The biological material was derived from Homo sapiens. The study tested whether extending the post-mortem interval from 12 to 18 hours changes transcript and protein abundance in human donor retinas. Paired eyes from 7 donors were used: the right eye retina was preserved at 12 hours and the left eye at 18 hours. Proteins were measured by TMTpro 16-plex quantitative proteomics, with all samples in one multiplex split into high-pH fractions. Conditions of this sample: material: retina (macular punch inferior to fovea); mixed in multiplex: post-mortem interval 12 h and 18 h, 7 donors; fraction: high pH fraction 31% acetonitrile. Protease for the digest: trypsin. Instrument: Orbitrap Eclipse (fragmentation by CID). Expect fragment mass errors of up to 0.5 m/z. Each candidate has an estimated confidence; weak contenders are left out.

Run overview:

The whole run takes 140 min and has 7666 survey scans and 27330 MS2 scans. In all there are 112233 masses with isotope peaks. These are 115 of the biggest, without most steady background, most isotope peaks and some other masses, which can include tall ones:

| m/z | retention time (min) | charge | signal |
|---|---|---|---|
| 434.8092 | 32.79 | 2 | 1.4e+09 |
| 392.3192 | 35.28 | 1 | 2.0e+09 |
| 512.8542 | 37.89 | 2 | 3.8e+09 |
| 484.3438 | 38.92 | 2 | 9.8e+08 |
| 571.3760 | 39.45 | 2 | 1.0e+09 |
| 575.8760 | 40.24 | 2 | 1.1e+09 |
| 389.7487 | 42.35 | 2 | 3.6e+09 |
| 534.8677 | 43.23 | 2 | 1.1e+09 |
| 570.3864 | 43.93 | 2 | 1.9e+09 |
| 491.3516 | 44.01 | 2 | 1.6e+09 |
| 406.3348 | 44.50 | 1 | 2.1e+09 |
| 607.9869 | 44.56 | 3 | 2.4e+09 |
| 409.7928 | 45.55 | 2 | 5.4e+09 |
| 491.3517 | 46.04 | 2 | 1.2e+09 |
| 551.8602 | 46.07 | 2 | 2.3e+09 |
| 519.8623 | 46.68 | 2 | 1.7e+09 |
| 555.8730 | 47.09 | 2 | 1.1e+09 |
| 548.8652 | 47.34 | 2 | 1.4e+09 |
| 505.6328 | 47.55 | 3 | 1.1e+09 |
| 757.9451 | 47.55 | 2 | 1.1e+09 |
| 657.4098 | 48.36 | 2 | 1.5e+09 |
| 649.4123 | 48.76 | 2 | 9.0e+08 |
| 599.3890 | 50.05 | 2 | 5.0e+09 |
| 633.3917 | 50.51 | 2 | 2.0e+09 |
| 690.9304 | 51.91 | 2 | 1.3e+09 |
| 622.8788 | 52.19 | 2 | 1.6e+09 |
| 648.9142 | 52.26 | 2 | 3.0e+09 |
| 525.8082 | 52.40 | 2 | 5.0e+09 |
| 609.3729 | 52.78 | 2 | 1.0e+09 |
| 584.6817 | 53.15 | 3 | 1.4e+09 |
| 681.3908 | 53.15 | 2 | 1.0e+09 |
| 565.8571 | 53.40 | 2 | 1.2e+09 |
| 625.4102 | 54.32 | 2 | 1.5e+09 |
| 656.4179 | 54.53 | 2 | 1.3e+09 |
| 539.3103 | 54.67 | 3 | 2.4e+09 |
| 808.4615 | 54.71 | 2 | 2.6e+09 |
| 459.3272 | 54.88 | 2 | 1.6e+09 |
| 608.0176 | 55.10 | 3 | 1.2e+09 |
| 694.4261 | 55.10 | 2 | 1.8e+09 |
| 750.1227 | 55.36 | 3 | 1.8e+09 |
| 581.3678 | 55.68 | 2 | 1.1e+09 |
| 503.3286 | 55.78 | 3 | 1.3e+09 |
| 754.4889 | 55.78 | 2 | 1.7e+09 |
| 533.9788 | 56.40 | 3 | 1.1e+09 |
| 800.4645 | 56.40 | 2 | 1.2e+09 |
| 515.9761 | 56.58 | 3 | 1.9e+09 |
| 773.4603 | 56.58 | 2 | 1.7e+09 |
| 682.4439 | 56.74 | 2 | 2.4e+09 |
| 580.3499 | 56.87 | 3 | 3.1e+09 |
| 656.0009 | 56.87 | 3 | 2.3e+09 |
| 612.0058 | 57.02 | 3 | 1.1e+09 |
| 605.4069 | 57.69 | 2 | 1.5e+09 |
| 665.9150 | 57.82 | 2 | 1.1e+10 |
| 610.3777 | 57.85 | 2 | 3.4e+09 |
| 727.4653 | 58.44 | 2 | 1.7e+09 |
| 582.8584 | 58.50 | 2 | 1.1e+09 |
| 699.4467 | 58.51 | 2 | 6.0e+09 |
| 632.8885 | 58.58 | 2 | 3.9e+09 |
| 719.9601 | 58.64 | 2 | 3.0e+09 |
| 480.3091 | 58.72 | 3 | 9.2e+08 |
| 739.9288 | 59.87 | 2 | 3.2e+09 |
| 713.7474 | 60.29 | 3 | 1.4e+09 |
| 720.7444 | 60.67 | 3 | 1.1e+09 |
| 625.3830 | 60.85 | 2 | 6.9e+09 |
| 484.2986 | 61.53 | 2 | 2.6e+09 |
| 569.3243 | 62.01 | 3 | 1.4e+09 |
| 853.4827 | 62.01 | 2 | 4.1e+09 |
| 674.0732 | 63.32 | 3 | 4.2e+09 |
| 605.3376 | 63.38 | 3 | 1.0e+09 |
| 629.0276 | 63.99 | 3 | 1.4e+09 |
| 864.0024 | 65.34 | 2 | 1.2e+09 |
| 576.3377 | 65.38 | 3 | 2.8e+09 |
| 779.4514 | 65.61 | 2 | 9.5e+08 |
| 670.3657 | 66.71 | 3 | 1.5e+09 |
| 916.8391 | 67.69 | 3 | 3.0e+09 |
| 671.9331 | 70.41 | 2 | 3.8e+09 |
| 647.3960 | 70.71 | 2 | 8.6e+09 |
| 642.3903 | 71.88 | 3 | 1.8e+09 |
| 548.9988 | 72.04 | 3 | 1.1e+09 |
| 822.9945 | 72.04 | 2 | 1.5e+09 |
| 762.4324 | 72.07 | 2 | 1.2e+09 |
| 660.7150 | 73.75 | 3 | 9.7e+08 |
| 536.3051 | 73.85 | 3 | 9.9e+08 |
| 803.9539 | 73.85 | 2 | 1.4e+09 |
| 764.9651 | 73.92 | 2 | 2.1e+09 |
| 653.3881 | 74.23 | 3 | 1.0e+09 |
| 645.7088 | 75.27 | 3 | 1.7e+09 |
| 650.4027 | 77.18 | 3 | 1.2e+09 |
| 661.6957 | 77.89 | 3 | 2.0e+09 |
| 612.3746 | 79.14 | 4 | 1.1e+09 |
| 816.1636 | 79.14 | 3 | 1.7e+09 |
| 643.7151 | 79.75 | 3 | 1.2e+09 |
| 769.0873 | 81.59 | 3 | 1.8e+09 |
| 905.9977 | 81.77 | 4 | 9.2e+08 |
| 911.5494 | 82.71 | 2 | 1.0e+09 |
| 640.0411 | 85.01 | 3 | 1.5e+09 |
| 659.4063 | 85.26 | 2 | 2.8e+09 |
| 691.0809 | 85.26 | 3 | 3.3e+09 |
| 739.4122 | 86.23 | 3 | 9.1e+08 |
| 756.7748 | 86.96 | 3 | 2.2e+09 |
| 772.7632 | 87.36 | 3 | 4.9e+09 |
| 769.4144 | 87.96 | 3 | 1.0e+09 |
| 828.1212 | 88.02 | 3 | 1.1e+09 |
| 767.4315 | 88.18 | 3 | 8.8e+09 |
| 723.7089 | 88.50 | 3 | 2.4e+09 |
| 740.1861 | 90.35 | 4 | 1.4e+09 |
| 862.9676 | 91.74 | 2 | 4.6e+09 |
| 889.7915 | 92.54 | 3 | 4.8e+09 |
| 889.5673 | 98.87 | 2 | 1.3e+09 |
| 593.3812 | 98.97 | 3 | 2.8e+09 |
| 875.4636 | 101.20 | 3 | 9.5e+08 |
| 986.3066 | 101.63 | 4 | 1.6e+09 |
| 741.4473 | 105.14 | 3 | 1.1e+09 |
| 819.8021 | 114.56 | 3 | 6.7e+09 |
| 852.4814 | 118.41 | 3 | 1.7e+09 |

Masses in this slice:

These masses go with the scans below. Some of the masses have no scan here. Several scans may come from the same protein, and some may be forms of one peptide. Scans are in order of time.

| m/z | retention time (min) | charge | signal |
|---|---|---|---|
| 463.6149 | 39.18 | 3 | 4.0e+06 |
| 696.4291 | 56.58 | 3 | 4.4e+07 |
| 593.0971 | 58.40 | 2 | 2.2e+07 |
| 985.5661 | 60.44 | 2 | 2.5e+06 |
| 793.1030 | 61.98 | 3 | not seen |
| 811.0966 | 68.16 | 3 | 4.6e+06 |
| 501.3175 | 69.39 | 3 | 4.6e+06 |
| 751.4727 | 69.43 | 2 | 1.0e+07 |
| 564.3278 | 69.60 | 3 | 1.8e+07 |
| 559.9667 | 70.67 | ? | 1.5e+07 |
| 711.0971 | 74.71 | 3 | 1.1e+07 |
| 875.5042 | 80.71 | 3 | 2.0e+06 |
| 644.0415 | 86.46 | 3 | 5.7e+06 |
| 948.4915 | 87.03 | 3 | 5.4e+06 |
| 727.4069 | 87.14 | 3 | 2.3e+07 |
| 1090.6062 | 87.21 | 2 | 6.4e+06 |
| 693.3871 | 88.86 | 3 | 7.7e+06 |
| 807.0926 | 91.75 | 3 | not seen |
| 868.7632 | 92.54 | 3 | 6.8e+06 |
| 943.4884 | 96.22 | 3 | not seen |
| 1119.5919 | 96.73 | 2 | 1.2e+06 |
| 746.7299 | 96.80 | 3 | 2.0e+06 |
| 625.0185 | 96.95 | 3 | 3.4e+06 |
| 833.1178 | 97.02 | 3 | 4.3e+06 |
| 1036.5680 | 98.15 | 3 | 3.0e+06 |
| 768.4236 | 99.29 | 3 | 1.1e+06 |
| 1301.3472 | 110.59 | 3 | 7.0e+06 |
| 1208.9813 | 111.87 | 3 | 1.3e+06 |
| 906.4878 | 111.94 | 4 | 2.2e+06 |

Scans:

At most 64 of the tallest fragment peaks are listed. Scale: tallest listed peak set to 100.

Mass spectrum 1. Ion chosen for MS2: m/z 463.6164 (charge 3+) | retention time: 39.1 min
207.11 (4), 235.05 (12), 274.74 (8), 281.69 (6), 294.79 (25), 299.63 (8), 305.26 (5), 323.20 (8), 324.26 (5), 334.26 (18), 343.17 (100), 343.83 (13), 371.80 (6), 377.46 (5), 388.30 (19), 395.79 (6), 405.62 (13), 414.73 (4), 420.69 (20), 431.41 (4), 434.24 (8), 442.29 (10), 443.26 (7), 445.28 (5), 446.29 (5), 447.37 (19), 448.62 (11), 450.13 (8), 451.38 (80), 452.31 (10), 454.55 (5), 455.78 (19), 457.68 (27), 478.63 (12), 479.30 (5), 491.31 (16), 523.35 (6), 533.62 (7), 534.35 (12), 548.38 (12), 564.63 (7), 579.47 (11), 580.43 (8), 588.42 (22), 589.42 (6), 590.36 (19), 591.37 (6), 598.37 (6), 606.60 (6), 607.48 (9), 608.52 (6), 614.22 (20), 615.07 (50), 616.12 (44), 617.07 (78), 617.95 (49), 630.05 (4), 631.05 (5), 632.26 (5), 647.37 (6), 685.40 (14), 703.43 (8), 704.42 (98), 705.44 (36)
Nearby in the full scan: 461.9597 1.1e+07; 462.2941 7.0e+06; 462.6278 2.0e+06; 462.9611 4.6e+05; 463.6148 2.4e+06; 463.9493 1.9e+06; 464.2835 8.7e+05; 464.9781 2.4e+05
Best match: unidentified

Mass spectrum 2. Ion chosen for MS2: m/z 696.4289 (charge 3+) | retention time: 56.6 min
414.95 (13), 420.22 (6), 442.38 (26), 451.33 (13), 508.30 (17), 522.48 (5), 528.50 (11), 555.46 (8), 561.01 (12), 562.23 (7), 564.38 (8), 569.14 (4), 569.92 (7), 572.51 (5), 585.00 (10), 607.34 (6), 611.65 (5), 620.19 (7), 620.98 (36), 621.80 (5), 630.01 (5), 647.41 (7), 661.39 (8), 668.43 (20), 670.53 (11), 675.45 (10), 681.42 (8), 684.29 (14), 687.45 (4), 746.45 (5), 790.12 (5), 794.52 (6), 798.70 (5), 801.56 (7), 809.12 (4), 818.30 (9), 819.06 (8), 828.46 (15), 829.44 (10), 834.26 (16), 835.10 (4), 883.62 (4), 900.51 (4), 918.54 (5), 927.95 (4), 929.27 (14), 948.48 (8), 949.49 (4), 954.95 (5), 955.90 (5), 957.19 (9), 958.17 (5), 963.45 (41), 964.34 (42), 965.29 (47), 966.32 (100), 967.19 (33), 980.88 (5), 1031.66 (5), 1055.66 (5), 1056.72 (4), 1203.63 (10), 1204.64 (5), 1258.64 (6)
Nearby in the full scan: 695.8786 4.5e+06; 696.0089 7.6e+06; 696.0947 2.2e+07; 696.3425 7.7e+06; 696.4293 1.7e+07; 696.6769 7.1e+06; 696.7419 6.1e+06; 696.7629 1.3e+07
Best match: no reliable match

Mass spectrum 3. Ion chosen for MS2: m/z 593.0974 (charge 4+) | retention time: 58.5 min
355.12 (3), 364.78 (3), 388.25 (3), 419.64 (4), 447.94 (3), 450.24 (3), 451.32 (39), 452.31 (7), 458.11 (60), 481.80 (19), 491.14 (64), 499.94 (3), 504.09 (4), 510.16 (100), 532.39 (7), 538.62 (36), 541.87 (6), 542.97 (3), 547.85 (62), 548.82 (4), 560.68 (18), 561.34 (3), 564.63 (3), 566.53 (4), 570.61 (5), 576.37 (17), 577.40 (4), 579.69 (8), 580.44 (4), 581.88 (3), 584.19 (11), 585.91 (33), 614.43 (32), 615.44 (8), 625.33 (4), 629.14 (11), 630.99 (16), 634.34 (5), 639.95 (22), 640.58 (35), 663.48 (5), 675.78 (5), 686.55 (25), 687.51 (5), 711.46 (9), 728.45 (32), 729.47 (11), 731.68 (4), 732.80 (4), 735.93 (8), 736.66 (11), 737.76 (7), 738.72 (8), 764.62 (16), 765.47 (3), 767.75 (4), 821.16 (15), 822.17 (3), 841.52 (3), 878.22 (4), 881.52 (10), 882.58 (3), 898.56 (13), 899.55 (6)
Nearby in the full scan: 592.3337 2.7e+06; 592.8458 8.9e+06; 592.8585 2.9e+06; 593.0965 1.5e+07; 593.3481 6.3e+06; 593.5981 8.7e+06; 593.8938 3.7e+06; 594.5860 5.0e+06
Best match: (+304.21)-RPAILTYHDVGLNYK(+304.21) picked at isotope +1
Probability correct: 99%
Assignments:
- y1, 451.32
- y2, 614.43
- y3, 728.45
- y4, 841.52
- y5, 898.56
- y8^2, 625.33
- b7^2, 560.68
- b8^2, 629.14
- b9^2, 686.55
- b9^3, 458.11
- b10^2, 735.93
- b10^3, 491.14
- b11^2, 764.62
- b11^3, 510.16
- b12^2, 821.16
- b13^3, 585.91
- y3-NH3, 711.46
- y5-NH3, 881.52
- b12^3 or y7-H2O^2, 547.85
- y1 13C, 452.31
- y2 13C, 615.44
- y3 13C, 729.47
- y5-NH3 13C, 882.58
- y5 13C, 899.55

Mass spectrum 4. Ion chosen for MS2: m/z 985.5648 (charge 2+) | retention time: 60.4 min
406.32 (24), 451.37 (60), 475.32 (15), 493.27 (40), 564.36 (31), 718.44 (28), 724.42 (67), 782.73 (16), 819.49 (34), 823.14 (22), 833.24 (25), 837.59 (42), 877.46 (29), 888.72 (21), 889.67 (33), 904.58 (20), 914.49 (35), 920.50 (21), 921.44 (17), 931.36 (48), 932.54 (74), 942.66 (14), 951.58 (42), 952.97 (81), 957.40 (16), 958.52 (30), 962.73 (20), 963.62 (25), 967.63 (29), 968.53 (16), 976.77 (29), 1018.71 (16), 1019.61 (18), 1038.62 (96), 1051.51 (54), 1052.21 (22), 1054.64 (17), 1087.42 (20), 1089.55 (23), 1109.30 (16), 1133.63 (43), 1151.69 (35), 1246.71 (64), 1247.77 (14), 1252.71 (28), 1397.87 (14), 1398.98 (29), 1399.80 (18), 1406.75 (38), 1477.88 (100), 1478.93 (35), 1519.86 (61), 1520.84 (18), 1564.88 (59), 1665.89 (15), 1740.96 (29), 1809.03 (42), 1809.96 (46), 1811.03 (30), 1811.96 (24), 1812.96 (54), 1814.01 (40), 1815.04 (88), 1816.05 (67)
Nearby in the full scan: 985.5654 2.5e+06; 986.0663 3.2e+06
Best match: (+304.21)-TSPQTLSNLC(+57.02)LK(+304.21)
Probability correct: 99%
Assignments:
- y1, 451.37
- y2, 564.36
- y3, 724.42
- y4, 837.59
- y5, 951.58
- y6, 1038.62
- y7, 1151.69
- y8, 1252.71
- y10, 1477.88
- y11, 1564.88
- b1, 406.32
- b2, 493.27
- b4, 718.44
- b5, 819.49
- b6, 932.54
- b7, 1019.61
- b8, 1133.63
- b9, 1246.71
- b10, 1406.75
- b11, 1519.86
- b2-H2O, 475.32
- a6, 904.58
- precursor-H2O^2, 976.77
- b9 13C, 1247.77
- y10 13C, 1478.93
- b11 13C, 1520.84

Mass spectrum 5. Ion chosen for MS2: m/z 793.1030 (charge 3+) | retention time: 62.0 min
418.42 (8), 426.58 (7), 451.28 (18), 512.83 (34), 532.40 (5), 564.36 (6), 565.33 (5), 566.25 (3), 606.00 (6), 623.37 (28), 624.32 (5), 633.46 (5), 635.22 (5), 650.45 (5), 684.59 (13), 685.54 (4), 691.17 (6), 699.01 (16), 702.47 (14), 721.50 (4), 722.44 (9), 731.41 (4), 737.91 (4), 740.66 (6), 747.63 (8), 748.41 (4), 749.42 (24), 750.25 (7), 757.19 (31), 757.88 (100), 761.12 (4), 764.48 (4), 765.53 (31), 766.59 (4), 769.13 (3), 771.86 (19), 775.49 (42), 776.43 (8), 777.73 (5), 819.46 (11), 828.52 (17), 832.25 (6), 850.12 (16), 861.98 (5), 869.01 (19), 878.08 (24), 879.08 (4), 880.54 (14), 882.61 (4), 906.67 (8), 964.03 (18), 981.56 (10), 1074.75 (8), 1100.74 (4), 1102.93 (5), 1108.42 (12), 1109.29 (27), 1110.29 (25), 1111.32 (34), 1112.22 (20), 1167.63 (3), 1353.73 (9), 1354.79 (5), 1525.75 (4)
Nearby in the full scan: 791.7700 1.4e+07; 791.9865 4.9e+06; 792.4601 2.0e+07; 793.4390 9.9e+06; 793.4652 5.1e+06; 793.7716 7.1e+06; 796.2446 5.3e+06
Best match: (+304.21)-K(+304.21)DGDWWTGTVGDK(+304.21)
Probability correct: 99%
Assignments:
- y1, 451.28
- y3, 623.37
- y4, 722.44
- y6, 880.54
- y7, 981.56
- y8, 1167.63
- y9, 1353.73
- y11, 1525.75
- b4^2, 512.83
- b5^2, 606.00
- b6^2, 699.01
- b7^2, 749.42
- b9^2, 828.52
- b10^2, 878.08
- b11^2, 906.67
- b12^2, 964.03
- b9-H2O^2, 819.46
- b10-H2O^2, 869.01
- y3 13C, 624.32
- y9 13C, 1354.79

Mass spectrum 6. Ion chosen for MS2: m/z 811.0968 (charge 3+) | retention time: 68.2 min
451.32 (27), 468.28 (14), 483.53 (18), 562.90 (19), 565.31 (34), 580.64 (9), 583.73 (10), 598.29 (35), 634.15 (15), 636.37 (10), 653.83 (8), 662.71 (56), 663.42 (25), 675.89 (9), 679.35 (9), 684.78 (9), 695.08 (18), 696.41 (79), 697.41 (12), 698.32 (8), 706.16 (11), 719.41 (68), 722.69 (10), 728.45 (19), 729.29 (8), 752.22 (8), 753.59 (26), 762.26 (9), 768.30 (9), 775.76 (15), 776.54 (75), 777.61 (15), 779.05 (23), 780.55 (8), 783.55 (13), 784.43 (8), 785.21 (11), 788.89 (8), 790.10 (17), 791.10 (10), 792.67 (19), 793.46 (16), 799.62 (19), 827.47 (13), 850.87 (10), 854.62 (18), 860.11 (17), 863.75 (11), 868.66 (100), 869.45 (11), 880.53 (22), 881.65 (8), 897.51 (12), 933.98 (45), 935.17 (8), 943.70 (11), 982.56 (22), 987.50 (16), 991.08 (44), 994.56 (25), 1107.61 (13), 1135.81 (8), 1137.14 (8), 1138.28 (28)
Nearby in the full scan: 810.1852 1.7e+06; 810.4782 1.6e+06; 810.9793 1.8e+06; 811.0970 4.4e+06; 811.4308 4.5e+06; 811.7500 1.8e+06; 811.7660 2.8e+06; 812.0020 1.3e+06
Best match: (+304.21)-YPYVC(+57.02)HAELNAIMNK(+304.21)
Probability correct: 99%
Assignments:
- y1, 451.32
- y3, 696.41
- y5, 880.53
- y6, 994.56
- y7, 1107.61
- b1, 468.28
- b3, 728.45
- b4, 827.47
- b5, 987.50
- b7^2, 598.29
- b8^2, 662.71
- b9^2, 719.41
- b10^2, 776.54
- b12^2, 868.66
- b14^2, 991.08
- y3-NH3, 679.35
- b2 or y2, 565.31
- y13^2 or b13^2, 933.98
- y3 13C, 697.41
- b3 13C, 729.29
- y5 13C, 881.65

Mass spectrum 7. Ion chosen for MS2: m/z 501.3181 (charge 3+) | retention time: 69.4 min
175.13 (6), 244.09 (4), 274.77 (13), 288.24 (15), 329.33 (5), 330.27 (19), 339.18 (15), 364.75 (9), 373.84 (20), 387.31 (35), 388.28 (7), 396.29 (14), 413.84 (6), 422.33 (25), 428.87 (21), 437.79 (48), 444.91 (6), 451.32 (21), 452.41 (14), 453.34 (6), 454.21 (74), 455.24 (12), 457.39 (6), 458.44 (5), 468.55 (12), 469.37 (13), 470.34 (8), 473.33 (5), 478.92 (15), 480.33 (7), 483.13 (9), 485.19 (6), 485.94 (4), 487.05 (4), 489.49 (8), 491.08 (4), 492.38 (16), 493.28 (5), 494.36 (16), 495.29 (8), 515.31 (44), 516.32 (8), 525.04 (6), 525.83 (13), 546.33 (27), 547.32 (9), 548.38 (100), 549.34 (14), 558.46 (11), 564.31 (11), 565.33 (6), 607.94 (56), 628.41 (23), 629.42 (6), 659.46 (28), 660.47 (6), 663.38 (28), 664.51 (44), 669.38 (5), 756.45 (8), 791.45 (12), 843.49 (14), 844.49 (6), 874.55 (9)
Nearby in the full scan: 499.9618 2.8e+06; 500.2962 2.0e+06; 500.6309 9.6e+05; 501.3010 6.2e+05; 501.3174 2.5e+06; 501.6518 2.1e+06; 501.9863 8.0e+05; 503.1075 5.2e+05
Best match: (+304.21)-AAVISQLQVLR
Probability correct: 99%
Assignments:
- y1, 175.13
- y2, 288.24
- y3, 387.31
- y4, 515.31
- y5, 628.41
- y6, 756.45
- y7, 843.49
- y7^2, 422.33
- y8^2, 478.92
- y10^2, 564.31
- b3, 546.33
- b4, 659.46
- b5^2, 373.84
- b6, 874.55
- b6^2, 437.79
- b7^2, 494.36
- b8^2, 558.46
- b9^2, 607.94
- b10^2, 664.51
- b5-H2O^2, 364.75
- b6-H2O^2, 428.87
- y3 13C, 388.28
- y4 13C, 516.32
- b3 13C, 547.32
- y5 13C, 629.42
- b4 13C, 660.47
- y7 13C, 844.49

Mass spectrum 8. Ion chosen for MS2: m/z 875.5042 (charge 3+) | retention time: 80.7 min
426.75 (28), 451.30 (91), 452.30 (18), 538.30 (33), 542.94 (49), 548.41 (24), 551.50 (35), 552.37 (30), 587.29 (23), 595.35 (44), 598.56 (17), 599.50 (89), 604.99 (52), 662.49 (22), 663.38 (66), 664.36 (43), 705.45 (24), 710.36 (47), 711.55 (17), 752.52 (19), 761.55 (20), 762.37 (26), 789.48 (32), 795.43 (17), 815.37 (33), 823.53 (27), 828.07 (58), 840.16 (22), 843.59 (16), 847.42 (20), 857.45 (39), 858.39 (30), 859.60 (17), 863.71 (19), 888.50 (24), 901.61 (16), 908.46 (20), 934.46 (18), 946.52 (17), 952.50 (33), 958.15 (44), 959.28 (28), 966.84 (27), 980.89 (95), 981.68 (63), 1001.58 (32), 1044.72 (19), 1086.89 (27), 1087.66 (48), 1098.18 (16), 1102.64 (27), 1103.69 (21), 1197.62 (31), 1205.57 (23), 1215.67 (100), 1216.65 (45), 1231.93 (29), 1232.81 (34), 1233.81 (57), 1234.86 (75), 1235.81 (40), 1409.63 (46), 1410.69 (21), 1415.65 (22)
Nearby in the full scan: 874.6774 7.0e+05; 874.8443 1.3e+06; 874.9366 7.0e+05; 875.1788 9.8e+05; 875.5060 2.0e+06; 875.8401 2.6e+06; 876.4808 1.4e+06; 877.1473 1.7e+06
Best match: (+304.21)-ITGNVVITLPTSTAELDGSK(+304.21)
Probability correct: 99%
Assignments:
- y1, 451.30
- y2, 538.30
- y3, 595.35
- y4, 710.36
- y5, 823.53
- y6, 952.50
- y11, 1409.63
- y11^2, 705.45
- y12^2, 762.37
- b5, 789.48
- b6, 888.50
- b7, 1001.58
- b8, 1102.64
- b9, 1215.67
- b15^2, 901.61
- b16^2, 958.15
- b19^2, 1087.66
- y6-H2O, 934.46
- b14-H2O^2, 828.07
- a3, 548.41
- y1 13C, 452.30
- y4 13C, 711.55
- b8 13C, 1103.69
- b9 13C, 1216.65
- y11 13C, 1410.69

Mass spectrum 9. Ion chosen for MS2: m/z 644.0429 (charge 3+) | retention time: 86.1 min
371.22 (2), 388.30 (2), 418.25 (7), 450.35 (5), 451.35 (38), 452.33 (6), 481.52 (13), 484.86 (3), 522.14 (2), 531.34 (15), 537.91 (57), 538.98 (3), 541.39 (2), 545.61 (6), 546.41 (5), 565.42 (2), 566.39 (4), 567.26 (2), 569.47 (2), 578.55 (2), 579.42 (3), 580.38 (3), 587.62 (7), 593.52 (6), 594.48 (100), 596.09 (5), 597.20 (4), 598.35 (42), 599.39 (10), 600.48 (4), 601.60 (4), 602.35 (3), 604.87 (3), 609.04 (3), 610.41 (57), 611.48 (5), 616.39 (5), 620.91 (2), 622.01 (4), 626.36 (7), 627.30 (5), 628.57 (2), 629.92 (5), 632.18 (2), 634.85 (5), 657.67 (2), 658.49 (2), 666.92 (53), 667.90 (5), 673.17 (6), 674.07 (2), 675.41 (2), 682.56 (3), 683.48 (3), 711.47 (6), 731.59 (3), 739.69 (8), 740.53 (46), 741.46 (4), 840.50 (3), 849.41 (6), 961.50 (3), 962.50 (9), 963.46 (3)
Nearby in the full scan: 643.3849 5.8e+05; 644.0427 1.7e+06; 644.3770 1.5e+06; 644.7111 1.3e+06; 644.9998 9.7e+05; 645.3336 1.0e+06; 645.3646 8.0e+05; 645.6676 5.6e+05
Best match: unidentified

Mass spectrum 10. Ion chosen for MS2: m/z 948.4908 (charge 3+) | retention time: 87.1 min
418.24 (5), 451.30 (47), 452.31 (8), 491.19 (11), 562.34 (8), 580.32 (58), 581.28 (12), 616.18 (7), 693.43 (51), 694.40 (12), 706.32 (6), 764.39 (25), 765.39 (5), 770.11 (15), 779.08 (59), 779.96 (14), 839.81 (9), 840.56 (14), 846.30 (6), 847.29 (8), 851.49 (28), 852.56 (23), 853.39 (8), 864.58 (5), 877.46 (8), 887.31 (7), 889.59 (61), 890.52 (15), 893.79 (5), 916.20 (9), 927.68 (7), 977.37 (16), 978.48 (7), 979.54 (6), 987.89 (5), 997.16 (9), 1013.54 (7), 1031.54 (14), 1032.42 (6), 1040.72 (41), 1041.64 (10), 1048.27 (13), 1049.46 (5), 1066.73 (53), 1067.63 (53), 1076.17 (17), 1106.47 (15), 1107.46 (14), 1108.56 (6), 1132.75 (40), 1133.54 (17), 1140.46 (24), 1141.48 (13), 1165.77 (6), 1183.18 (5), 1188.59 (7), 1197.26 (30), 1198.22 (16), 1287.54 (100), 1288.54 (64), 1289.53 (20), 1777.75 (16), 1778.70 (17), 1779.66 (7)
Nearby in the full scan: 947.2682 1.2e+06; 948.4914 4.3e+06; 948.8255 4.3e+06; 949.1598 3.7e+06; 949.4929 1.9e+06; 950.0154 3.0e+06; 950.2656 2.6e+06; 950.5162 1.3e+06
Best match: (+304.21)-LGVENC(+57.02)YFPM(+15.99)FVSQSALEK(+304.21)
Probability correct: 99%
Assignments:
- y1, 451.30
- y2, 580.32
- y3, 693.43
- y4, 764.39
- y5, 851.49
- y7, 1066.73
- y8, 1165.77
- y11^2, 779.08
- b1, 418.24
- b6, 977.37
- b7, 1140.46
- b8, 1287.54
- b11^2, 839.81
- b12, 1777.75
- b12^2, 889.59
- b14^2, 997.16
- b15^2, 1040.72
- b16^2, 1076.17
- b17^2, 1132.75
- b18^2, 1197.26
- y2-H2O, 562.34
- b14-H2O^2, 987.89
- b15-H2O^2, 1031.54
- y1 13C, 452.31
- y2 13C, 581.28
- y3 13C, 694.40
- y4 13C, 765.39
- b6 13C, 978.48
- b7 13C, 1141.48
- b8 13C, 1288.54
- b12 13C, 1778.70

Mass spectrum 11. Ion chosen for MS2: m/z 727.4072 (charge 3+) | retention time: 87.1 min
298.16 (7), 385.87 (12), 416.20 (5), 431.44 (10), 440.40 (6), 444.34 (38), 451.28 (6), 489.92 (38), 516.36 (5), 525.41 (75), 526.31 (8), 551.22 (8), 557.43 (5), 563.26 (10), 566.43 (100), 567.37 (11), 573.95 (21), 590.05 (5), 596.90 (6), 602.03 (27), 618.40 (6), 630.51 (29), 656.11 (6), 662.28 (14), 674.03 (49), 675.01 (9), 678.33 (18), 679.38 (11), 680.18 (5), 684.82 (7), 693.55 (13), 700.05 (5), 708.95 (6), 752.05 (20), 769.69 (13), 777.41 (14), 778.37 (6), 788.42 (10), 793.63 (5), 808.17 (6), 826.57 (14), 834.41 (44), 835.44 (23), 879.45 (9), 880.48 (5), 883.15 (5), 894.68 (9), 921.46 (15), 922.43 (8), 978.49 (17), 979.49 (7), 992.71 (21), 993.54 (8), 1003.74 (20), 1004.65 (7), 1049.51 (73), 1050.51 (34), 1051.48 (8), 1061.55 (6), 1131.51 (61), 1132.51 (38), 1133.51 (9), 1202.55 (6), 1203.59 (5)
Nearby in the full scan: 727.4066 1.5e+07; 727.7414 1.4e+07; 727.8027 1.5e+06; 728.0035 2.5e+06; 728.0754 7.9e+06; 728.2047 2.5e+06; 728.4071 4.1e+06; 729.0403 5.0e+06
Best match: (+304.21)-VTLTC(+57.02)VAPLSGVDFQLR
Probability correct: 99%
Assignments:
- y3, 416.20
- y4, 563.26
- y5, 678.33
- y6, 777.41
- y7, 834.41
- y8, 921.46
- y10, 1131.51
- y10^2, 566.43
- y11, 1202.55
- y11^2, 602.03
- b3, 618.40
- b5, 879.45
- b6, 978.49
- b6^2, 489.92
- b7, 1049.51
- b7^2, 525.41
- b8^2, 573.95
- b9^2, 630.51
- b10^2, 674.03
- b12^2, 752.05
- b14^2, 883.15
- b16^2, 1003.74
- y10-H2O^2, 557.43
- b11-H2O^2, 693.55
- y6 13C, 778.37
- y7 13C, 835.44
- b5 13C, 880.48
- y8 13C, 922.43
- b6 13C, 979.49
- b7 13C, 1050.51
- y10 13C, 1132.51
- y11 13C, 1203.59

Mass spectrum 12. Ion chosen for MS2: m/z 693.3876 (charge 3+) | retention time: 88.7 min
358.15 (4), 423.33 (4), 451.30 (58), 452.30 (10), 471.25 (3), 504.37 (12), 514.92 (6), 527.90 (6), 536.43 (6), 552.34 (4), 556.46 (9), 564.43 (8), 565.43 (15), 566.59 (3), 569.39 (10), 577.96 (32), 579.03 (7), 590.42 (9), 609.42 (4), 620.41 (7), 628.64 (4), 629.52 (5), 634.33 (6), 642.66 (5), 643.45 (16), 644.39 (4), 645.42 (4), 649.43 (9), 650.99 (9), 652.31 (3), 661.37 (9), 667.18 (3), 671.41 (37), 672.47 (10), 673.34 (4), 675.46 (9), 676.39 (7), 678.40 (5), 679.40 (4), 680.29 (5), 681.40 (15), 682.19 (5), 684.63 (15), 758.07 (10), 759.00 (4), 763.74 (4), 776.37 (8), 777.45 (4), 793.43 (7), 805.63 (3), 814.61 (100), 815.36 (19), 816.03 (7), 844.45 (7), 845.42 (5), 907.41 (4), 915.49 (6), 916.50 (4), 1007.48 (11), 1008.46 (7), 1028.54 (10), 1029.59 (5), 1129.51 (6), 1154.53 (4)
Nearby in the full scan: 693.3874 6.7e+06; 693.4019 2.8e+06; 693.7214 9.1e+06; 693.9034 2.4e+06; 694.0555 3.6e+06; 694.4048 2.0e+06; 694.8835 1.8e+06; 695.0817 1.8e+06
Best match: (+304.21)-ISEPLYFMDNLK(+304.21)
Probability correct: 99%
Assignments:
- y1, 451.30
- y2, 564.43
- y3, 678.40
- y4, 793.43
- y6^2, 536.43
- b5, 844.45
- b6, 1007.48
- b6^2, 504.37
- b7, 1154.53
- b7^2, 577.96
- b8^2, 643.45
- b10^2, 758.07
- b11^2, 814.61
- y3-NH3, 661.37
- y4-NH3, 776.37
- y5-NH3, 907.41
- y1 13C, 452.30
- y4-NH3 13C, 777.45
- b6 13C, 1008.46

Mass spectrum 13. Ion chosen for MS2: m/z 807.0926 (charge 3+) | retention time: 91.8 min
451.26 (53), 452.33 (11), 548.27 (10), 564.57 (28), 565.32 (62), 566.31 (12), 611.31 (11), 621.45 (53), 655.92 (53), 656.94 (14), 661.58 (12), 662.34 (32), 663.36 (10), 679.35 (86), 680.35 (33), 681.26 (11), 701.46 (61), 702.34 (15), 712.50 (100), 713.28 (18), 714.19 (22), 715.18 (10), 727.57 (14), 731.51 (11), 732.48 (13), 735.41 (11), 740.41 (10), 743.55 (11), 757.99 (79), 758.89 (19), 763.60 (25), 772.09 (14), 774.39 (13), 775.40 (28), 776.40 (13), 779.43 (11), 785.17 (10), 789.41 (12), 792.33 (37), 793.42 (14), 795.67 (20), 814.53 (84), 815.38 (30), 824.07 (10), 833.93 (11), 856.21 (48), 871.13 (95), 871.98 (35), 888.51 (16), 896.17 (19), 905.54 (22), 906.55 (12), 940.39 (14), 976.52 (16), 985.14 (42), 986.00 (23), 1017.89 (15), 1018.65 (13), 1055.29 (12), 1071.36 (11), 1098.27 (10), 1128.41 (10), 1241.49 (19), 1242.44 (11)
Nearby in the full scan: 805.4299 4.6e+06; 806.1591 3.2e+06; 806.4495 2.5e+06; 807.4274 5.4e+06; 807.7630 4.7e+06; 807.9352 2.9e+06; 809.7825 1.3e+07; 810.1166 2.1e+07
Best match: (+304.21)-MDYPEMGLC(+57.02)IIINNK(+304.21)
Probability correct: 99%
Assignments:
- y1, 451.26
- y2, 565.32
- y3, 679.35
- y4, 792.33
- y5, 905.54
- y6, 1018.65
- y10^2, 740.41
- b5, 940.39
- b6, 1071.36
- b7, 1128.41
- b8, 1241.49
- b8^2, 621.45
- b9^2, 701.46
- b10^2, 757.99
- b11^2, 814.53
- b12^2, 871.13
- b14^2, 985.14
- y2-NH3, 548.27
- y3-NH3, 662.34
- y4-H2O, 774.39
- y4-NH3, 775.40
- y5-NH3, 888.51
- y1 13C, 452.33
- y2 13C, 566.31
- y3-NH3 13C, 663.36
- y3 13C, 680.35
- y4-NH3 13C, 776.40
- y4 13C, 793.42
- y5 13C, 906.55
- b8 13C, 1242.44

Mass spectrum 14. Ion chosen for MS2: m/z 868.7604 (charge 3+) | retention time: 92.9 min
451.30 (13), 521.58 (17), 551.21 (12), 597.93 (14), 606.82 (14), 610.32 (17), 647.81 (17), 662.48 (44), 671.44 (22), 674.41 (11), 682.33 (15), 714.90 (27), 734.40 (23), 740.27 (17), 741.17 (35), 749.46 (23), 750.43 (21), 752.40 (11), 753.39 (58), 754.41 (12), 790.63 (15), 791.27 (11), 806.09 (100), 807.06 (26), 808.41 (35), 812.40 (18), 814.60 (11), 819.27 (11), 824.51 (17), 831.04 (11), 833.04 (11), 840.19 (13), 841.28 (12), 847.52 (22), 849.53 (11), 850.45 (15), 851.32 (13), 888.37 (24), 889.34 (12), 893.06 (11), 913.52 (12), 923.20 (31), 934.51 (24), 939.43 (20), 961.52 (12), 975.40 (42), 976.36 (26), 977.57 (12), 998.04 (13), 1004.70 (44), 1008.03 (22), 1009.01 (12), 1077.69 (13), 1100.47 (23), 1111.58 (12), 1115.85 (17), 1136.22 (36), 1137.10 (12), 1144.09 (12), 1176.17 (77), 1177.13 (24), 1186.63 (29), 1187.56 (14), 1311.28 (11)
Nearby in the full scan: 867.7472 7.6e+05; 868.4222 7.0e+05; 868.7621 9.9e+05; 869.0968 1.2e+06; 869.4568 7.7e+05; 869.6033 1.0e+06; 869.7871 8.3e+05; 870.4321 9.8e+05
Best match: (+304.21)-VC(+57.02)ELYAATESSISFMNYTGR picked at isotope +1
Probability correct: 85%
Assignments:
- y5, 610.32
- y6, 741.17
- y7, 888.37
- y8, 975.40
- y19^2, 1100.47
- b7, 1111.58
- b10^2, 714.90
- b17^2, 1136.22
- b18^2, 1186.63
- b11-H2O^2, 749.46
- b13-H2O^2, 849.53
- b14-H2O^2, 923.20
- b12-H2O^2 or b4, 806.09
- y7 13C, 889.34
- y8 13C, 976.36

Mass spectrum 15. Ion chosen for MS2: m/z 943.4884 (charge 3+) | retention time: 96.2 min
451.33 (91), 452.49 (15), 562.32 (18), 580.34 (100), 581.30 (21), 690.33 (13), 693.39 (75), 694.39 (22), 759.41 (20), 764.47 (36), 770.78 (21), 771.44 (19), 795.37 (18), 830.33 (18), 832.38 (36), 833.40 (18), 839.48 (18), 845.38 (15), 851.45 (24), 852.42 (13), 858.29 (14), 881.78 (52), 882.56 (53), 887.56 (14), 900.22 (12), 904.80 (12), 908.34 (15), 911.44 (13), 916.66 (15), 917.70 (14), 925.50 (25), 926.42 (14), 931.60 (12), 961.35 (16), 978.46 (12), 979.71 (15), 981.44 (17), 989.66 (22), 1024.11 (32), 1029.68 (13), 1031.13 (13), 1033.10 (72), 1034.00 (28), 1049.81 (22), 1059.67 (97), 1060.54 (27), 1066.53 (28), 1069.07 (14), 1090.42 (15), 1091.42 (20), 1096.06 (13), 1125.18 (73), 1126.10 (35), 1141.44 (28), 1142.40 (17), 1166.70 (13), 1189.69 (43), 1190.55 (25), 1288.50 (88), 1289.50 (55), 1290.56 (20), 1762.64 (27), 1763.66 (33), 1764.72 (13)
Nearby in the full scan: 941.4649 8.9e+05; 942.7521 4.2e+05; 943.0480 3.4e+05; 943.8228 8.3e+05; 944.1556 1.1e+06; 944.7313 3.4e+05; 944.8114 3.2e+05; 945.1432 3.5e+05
Compared with scan 10, this peptide measures about 15.01 Da lighter. The peaks in common include scan 10's y1, y2, y3, y4, y5 and y7. Shifted by that mass, divided by the ion's charge: that scan's b11^2 to 832.38, b12^2 to 881.78, b14^2 to 989.66, b15^2 to 1033.10, b17^2 to 1125.18.
Best match: (+304.21)-LGVEN(+0.98)C(+57.02)YFPMFVSQSALEK(+304.21)
Probability correct: 90%
Assignments:
- y1, 451.33
- y2, 580.34
- y3, 693.39
- y4, 764.47
- y5, 851.45
- y7, 1066.53
- y11^2, 770.78
- b6, 978.46
- b7, 1141.44
- b8, 1288.50
- b11^2, 832.38
- b12^2, 881.78
- b13^2, 925.50
- b14^2, 989.66
- b15^2, 1033.10
- b17^2, 1125.18
- b18^2, 1189.69
- y2-H2O, 562.32
- b15-H2O^2, 1024.11
- b16-H2O^2, 1059.67
- y1 13C, 452.49
- y2 13C, 581.30
- y3 13C, 694.39
- y5 13C, 852.42
- b7 13C, 1142.40
- b8 13C, 1289.50

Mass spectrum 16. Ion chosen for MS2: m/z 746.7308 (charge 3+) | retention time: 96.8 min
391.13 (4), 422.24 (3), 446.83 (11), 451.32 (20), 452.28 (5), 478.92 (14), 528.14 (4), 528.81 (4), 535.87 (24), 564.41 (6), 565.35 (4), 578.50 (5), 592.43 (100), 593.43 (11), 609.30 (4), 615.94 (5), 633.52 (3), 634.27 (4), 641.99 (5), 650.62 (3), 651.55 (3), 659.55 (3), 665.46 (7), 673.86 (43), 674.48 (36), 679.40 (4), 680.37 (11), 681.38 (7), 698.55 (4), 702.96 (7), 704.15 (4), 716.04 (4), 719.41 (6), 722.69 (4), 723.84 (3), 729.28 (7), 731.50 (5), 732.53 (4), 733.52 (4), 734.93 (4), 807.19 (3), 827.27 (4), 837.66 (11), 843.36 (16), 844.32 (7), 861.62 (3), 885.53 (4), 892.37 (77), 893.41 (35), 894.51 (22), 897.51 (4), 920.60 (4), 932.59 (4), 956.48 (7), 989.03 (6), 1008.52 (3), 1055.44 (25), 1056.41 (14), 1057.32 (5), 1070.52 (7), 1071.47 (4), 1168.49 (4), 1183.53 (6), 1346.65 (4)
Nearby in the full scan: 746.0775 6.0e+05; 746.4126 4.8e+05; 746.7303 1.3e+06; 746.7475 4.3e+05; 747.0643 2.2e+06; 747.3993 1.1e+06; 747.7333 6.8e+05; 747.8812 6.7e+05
Best match: (+304.21)-DLFYINLYPDYAAISR
Probability correct: 90%
Assignments:
- y8, 892.37
- y8^2, 446.83
- y9, 1055.44
- y9^2, 528.14
- y10, 1168.49
- y11^2, 641.99
- y12^2, 698.55
- b4, 843.36
- b5, 956.48
- b5^2, 478.92
- b6, 1070.52
- b6^2, 535.87
- b7, 1183.53
- b7^2, 592.43
- b8, 1346.65
- b8^2, 673.86
- b13^2, 932.59
- b14^2, 989.03
- b3 or y6, 680.37
- y8 13C, 893.41
- y9 13C, 1056.41
- b6 13C, 1071.47

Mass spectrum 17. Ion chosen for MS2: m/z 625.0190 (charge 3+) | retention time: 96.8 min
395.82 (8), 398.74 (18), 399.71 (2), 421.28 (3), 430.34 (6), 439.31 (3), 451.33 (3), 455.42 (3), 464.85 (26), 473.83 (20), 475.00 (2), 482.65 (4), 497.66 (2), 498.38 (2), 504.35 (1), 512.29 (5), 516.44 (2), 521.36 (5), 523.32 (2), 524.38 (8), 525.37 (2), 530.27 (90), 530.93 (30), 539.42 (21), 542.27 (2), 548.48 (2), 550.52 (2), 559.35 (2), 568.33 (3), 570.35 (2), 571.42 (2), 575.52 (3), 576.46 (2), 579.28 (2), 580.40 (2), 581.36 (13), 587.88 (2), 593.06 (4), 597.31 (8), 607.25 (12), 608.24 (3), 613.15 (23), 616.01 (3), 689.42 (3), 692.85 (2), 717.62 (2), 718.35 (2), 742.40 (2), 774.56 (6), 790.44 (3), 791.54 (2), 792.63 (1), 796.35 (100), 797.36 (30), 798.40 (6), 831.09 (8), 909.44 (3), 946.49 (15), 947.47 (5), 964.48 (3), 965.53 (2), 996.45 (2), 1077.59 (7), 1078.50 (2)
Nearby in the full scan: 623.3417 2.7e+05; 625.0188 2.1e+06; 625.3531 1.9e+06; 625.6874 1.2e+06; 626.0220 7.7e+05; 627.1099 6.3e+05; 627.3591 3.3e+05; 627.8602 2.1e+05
Best match: (+304.21)-LTGLTSSIPEMILGH
Probability correct: 99%
Assignments:
- y4, 439.31
- y5, 570.35
- y7, 796.35
- y7^2, 398.74
- y8, 909.44
- y8^2, 455.42
- y11^2, 593.06
- b4, 689.42
- b5, 790.44
- b5^2, 395.82
- b7, 964.48
- b8, 1077.59
- b8^2, 539.42
- b12^2, 774.56
- b13^2, 831.09
- y4-H2O, 421.28
- b7-H2O, 946.49
- b7-H2O^2, 473.83
- b8-H2O^2, 530.27
- b5 13C, 791.54
- y7 13C, 797.36
- b7-H2O 13C, 947.47
- b7 13C, 965.53
- b8 13C, 1078.50

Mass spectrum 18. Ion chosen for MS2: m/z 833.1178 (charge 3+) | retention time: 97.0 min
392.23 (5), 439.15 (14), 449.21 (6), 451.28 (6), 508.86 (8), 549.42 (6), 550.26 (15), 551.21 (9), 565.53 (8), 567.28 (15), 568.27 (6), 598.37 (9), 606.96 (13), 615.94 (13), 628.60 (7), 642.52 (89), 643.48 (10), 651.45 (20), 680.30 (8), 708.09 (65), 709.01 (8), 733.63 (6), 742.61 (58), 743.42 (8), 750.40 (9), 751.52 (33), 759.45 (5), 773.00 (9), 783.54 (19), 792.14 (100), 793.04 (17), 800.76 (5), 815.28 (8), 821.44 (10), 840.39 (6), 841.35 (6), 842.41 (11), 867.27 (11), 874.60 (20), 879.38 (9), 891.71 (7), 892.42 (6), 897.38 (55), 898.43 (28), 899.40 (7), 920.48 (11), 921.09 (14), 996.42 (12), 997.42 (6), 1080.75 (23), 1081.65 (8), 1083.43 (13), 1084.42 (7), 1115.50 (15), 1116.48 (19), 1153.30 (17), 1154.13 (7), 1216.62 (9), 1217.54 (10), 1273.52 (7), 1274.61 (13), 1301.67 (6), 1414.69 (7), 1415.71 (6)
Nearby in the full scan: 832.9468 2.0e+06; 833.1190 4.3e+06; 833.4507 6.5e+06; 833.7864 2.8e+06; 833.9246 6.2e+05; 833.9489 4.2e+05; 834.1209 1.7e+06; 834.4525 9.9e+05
Best match: (+304.21)-GLGGAVQELTALSVGC(+57.02)IQTYR
Probability correct: 90%
Assignments:
- y3, 439.15
- y4, 567.28
- y5, 680.30
- y6, 840.39
- y7, 897.38
- y7^2, 449.21
- y8, 996.42
- y9, 1083.43
- b6, 759.45
- b10^2, 615.94
- b11, 1301.67
- b11^2, 651.45
- b12, 1414.69
- b12^2, 708.09
- b13^2, 751.52
- b19^2, 1080.75
- y4-NH3, 550.26
- y7-H2O, 879.38
- b10-H2O^2, 606.96
- b11-H2O^2, 642.52
- b13-H2O^2, 742.61
- b14-H2O^2, 792.14
- b20-H2O^2, 1153.30
- y4 13C, 568.27
- y7 13C, 898.43
- y8 13C, 997.42
- y9 13C, 1084.42
- b12 13C, 1415.71

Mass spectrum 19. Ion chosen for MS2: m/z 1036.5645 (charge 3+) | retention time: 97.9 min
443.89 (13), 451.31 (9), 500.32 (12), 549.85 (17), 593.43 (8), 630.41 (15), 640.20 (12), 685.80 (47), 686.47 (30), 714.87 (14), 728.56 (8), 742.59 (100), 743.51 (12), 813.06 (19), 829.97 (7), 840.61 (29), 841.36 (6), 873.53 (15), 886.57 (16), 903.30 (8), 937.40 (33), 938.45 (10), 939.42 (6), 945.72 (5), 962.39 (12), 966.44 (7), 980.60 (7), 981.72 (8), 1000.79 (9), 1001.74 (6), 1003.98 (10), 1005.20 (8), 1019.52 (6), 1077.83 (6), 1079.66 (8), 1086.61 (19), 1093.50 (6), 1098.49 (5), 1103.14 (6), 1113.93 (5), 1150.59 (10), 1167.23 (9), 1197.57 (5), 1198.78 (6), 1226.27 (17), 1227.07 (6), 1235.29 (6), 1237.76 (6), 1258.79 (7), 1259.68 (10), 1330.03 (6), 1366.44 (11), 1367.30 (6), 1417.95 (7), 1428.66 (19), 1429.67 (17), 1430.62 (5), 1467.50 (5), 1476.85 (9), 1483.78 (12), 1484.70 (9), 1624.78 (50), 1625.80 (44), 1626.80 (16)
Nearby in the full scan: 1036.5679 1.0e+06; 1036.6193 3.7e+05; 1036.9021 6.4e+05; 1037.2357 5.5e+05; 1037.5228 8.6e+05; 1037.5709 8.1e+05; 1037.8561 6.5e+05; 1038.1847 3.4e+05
Best match: (+304.21)-MLHEALVSGQIPVPLESVQALDVAMR
Probability correct: 99%
Assignments:
- y8, 903.30
- y13, 1428.66
- y13^2, 714.87
- y15, 1624.78
- y15^2, 813.06
- y18^2, 962.39
- b3, 686.47
- b5, 886.57
- b5^2, 443.89
- b6^2, 500.32
- b7, 1098.49
- b7^2, 549.85
- b8^2, 593.43
- b10^2, 685.80
- b11, 1483.78
- b11^2, 742.59
- b13^2, 840.61
- b15^2, 945.72
- b19^2, 1167.23
- b21^2, 1259.68
- b23^2, 1366.44
- b25^2, 1467.50
- y13 13C, 1429.67
- b11 13C, 1484.70
- y15 13C, 1625.80

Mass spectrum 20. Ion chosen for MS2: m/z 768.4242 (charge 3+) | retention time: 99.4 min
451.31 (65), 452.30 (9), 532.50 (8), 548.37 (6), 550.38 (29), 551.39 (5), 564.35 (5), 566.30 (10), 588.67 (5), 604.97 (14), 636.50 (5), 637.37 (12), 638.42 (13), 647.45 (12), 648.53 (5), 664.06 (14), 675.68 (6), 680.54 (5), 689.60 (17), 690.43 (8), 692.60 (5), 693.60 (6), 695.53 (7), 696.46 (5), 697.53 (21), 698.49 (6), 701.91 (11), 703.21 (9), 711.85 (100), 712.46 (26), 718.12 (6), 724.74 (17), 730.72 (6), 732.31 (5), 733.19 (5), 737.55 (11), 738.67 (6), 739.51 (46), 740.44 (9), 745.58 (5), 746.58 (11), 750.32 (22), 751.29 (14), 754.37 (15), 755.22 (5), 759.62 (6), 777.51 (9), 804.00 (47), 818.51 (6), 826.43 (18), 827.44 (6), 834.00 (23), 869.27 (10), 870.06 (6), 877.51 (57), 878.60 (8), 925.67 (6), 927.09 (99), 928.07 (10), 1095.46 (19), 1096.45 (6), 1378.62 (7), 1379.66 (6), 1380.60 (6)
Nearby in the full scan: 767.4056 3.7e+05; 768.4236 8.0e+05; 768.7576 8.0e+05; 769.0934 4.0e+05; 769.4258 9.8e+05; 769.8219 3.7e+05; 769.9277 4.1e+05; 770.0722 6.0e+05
Best match: (+304.21)-LDGIDYNPWVEFVK(+304.21)
Probability correct: 99%
Assignments:
- y1, 451.31
- y2, 550.38
- y3, 697.53
- y4, 826.43
- y5, 925.67
- y7^2, 604.97
- b4, 703.21
- b5, 818.51
- b7, 1095.46
- b7^2, 548.37
- b9, 1378.62
- b10^2, 739.51
- b11^2, 804.00
- b12^2, 877.51
- b13^2, 927.09
- y1 13C, 452.30
- y2 13C, 551.39
- y3 13C, 698.49
- y4 13C, 827.44
- b7 13C, 1096.45
- b9 13C, 1379.66

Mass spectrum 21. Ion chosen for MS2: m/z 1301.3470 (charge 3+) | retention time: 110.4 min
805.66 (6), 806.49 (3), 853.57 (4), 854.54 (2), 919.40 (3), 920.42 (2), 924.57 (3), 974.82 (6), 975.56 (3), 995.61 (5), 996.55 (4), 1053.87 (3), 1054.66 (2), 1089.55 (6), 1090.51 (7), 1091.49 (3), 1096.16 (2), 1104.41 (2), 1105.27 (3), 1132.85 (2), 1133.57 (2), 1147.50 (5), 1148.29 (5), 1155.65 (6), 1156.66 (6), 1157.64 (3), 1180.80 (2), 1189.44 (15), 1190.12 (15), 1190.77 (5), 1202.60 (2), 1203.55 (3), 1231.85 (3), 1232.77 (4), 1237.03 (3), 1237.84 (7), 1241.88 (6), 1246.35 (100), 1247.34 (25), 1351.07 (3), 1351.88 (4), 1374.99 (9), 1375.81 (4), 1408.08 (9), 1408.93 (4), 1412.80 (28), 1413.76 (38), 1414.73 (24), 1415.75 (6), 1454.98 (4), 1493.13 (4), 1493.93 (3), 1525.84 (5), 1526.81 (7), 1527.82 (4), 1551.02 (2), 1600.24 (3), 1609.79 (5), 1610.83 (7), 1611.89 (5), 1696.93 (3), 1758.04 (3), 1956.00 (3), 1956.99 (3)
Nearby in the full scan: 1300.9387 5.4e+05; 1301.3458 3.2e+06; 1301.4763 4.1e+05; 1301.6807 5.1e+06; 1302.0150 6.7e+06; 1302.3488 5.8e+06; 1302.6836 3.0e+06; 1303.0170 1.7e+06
Best match: (+304.21)-GHLQIAAC(+57.02)PNQDPLQGTTGLIPLLGIDVWEHAY
Probability correct: 90%
Assignments:
- y7, 919.40
- y9, 1089.55
- y10, 1202.60
- y12, 1412.80
- y13, 1525.84
- b5, 853.57
- b6, 924.57
- b7, 995.61
- b8, 1155.65
- b12, 1609.79
- b19^2, 1132.85
- b20^2, 1189.44
- b5 13C, 854.54
- y7 13C, 920.42
- b7 13C, 996.55

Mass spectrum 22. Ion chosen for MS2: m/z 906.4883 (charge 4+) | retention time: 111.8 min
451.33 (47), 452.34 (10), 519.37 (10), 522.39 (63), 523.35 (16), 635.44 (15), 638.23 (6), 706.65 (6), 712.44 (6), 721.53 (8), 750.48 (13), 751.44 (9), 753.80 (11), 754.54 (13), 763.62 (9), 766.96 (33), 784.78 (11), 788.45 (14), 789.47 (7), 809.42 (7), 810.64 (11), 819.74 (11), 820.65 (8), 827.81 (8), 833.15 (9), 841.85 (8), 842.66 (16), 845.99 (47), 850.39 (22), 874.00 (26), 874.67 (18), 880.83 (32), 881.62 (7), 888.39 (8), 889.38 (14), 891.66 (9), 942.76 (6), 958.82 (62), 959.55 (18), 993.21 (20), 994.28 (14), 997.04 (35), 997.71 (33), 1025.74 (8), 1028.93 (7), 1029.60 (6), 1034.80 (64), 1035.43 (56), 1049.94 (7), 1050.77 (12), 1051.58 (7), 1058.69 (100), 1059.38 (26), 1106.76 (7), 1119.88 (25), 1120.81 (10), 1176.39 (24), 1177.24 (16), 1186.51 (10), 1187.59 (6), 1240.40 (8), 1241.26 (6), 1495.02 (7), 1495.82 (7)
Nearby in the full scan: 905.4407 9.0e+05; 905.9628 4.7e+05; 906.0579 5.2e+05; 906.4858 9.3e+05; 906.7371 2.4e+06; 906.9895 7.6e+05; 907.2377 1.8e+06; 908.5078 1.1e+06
Best match: (+304.21)-TLPGDPGSPTDVQLVTQQVIQC(+57.02)AYDIAK(+304.21)
Probability correct: 90%
Assignments:
- y1, 451.33
- y2, 522.39
- y3, 635.44
- y4, 750.48
- b2, 519.37
- b5, 788.45
- b8, 1029.60
- b14^2, 841.85
- b15^2, 891.66
- b19^2, 1119.88
- b20^2, 1176.39
- b25^2, 1495.02
- b14-H2O^2, 833.15
- b17-H2O^2, 997.04
- y1 13C, 452.34
- y2 13C, 523.35
- b5 13C, 789.47

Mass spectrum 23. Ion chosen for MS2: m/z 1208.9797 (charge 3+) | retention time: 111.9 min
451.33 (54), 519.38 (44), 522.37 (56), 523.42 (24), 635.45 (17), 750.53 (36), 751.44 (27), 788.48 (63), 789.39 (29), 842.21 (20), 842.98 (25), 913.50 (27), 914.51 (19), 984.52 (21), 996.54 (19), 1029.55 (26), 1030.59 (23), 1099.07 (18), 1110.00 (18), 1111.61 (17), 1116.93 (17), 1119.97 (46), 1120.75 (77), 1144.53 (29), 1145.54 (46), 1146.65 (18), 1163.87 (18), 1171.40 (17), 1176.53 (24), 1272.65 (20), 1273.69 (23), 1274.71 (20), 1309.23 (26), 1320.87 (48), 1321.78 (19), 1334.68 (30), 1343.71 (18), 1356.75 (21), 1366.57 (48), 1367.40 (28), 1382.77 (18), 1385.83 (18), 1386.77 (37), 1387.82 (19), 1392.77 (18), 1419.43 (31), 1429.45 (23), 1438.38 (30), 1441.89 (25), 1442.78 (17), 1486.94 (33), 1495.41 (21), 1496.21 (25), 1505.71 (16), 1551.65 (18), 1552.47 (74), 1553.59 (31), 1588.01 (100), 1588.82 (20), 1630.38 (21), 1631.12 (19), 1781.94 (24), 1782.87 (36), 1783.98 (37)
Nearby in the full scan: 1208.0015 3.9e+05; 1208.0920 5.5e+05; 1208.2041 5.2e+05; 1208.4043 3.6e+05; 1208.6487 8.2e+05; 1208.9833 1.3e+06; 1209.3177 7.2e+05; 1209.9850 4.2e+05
Best match: (+304.21)-TLPGDPGSPTDVQLVTQ(+0.98)QVIQC(+57.02)AYDIAK(+304.21) picked at isotope +1
Probability correct: 30%
Not ruled out: (+304.21)-TLPGDPGSPTDVQLVTQQ(+0.98)VIQC(+57.02)AYDIAK(+304.21) picked at isotope +1 - 25%; (+304.21)-TLPGDPGSPTDVQ(+0.98)LVTQQVIQC(+57.02)AYDIAK(+304.21) picked at isotope +1 - 20%; (+304.21)-TLPGDPGSPTDVQLVTQQVIQ(+0.98)C(+57.02)AYDIAK(+304.21) picked at isotope +1 - 10%
Assignments, taking the likeliest candidate:
- y1, 451.33
- y2, 522.37
- y3, 635.45
- y4, 750.53
- y5, 913.50
- y6, 984.52
- y7, 1144.53
- y8, 1272.65
- y9, 1385.83
- b2, 519.38
- b5, 788.48
- b8, 1029.55
- b12, 1441.89
- b14^2, 842.21
- b15, 1781.94
- b19^2, 1119.97
- b20^2, 1176.53
- b22^2, 1320.87
- b25^2, 1495.41
- b26^2, 1551.65
- y2 13C, 523.42
- b5 13C, 789.39
- y5 13C, 914.51
- b12 13C, 1442.78

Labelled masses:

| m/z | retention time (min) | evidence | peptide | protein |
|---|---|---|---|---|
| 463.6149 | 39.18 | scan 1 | not assigned | - |
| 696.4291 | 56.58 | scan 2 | not assigned | - |
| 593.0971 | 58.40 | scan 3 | (+304.21)-RPAILTYHDVGLNYK(+304.21) picked at isotope +1 | NDRG2 |
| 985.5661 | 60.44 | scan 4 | (+304.21)-TSPQTLSNLC(+57.02)LK(+304.21) | AGO1 (or a close relative) |
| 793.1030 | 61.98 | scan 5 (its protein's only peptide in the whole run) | (+304.21)-K(+304.21)DGDWWTGTVGDK(+304.21) | ITSN1 (rests on one peptide) |
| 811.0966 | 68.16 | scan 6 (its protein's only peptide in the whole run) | (+304.21)-YPYVC(+57.02)HAELNAIMNK(+304.21) | DCTD (rests on one peptide) |
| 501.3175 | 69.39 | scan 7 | (+304.21)-AAVISQLQVLR | SLC27A6 |
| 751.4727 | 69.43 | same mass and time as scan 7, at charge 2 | (+304.21)-AAVISQLQVLR | SLC27A6 |
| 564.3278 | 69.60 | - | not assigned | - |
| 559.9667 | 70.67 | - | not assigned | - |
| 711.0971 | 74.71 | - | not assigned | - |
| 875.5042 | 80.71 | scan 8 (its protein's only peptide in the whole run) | (+304.21)-ITGNVVITLPTSTAELDGSK(+304.21) | KIAA0319L (rests on one peptide) |
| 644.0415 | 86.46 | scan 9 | not assigned | - |
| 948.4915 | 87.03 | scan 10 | (+304.21)-LGVENC(+57.02)YFPM(+15.99)FVSQSALEK(+304.21) | EPRS1 |
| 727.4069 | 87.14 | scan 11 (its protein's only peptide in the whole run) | (+304.21)-VTLTC(+57.02)VAPLSGVDFQLR | A1BG (rests on one peptide) |
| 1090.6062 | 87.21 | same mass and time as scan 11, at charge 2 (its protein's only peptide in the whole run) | (+304.21)-VTLTC(+57.02)VAPLSGVDFQLR | A1BG (rests on one peptide) |
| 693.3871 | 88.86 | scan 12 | (+304.21)-ISEPLYFMDNLK(+304.21) | SLC27A6 |
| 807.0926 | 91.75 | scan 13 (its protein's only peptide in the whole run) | (+304.21)-MDYPEMGLC(+57.02)IIINNK(+304.21) | CASP3 (rests on one peptide) |
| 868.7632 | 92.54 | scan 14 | (+304.21)-VC(+57.02)ELYAATESSISFMNYTGR picked at isotope +1 | SLC27A6 |
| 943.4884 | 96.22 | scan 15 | (+304.21)-LGVEN(+0.98)C(+57.02)YFPMFVSQSALEK(+304.21) | EPRS1 |
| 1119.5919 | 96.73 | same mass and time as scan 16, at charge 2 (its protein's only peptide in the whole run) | (+304.21)-DLFYINLYPDYAAISR | GRIK1 (rests on one peptide) |
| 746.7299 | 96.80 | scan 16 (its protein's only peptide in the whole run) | (+304.21)-DLFYINLYPDYAAISR | GRIK1 (rests on one peptide) |
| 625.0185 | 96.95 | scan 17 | (+304.21)-LTGLTSSIPEMILGH | NDRG2 |
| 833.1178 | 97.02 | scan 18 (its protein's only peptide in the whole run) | (+304.21)-GLGGAVQELTALSVGC(+57.02)IQTYR | BORCS6 (rests on one peptide) |
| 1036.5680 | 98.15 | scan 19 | (+304.21)-MLHEALVSGQIPVPLESVQALDVAMR | AGO1 |
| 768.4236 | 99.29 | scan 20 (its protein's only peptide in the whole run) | (+304.21)-LDGIDYNPWVEFVK(+304.21) | KYAT1 (rests on one peptide) |
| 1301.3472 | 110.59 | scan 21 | (+304.21)-GHLQIAAC(+57.02)PNQDPLQGTTGLIPLLGIDVWEHAY | SOD2 |
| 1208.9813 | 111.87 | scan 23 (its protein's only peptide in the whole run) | (+304.21)-TLPGDPGSPTDVQLVTQ(+0.98)QVIQC(+57.02)AYDIAK(+304.21) picked at isotope +1 (uncertain) | GIT2 (rests on one peptide) |
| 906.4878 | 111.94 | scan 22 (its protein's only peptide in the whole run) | (+304.21)-TLPGDPGSPTDVQLVTQQVIQC(+57.02)AYDIAK(+304.21) | GIT2 (rests on one peptide) |

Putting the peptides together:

- Scans 3 and 17: 2 peptides of Protein NDRG2 (NDRG2, Q9UN36). These scans cover residues 62-76 and 186-200 of its 371 residues.
- Scans 4 and 19: 2 peptides of Protein argonaute-1 (AGO1, Q9UL18). These scans cover residues 140-165 and 553-564 of its 857 residues. 1 of the peptides could also come from a close relative.
- Scans 7, 12 and 14: 3 peptides of Long-chain fatty acid transport protein 6 (SLC27A6, Q9Y2P4). These scans cover residues 233-243, 357-376 and 587-598 of its 619 residues.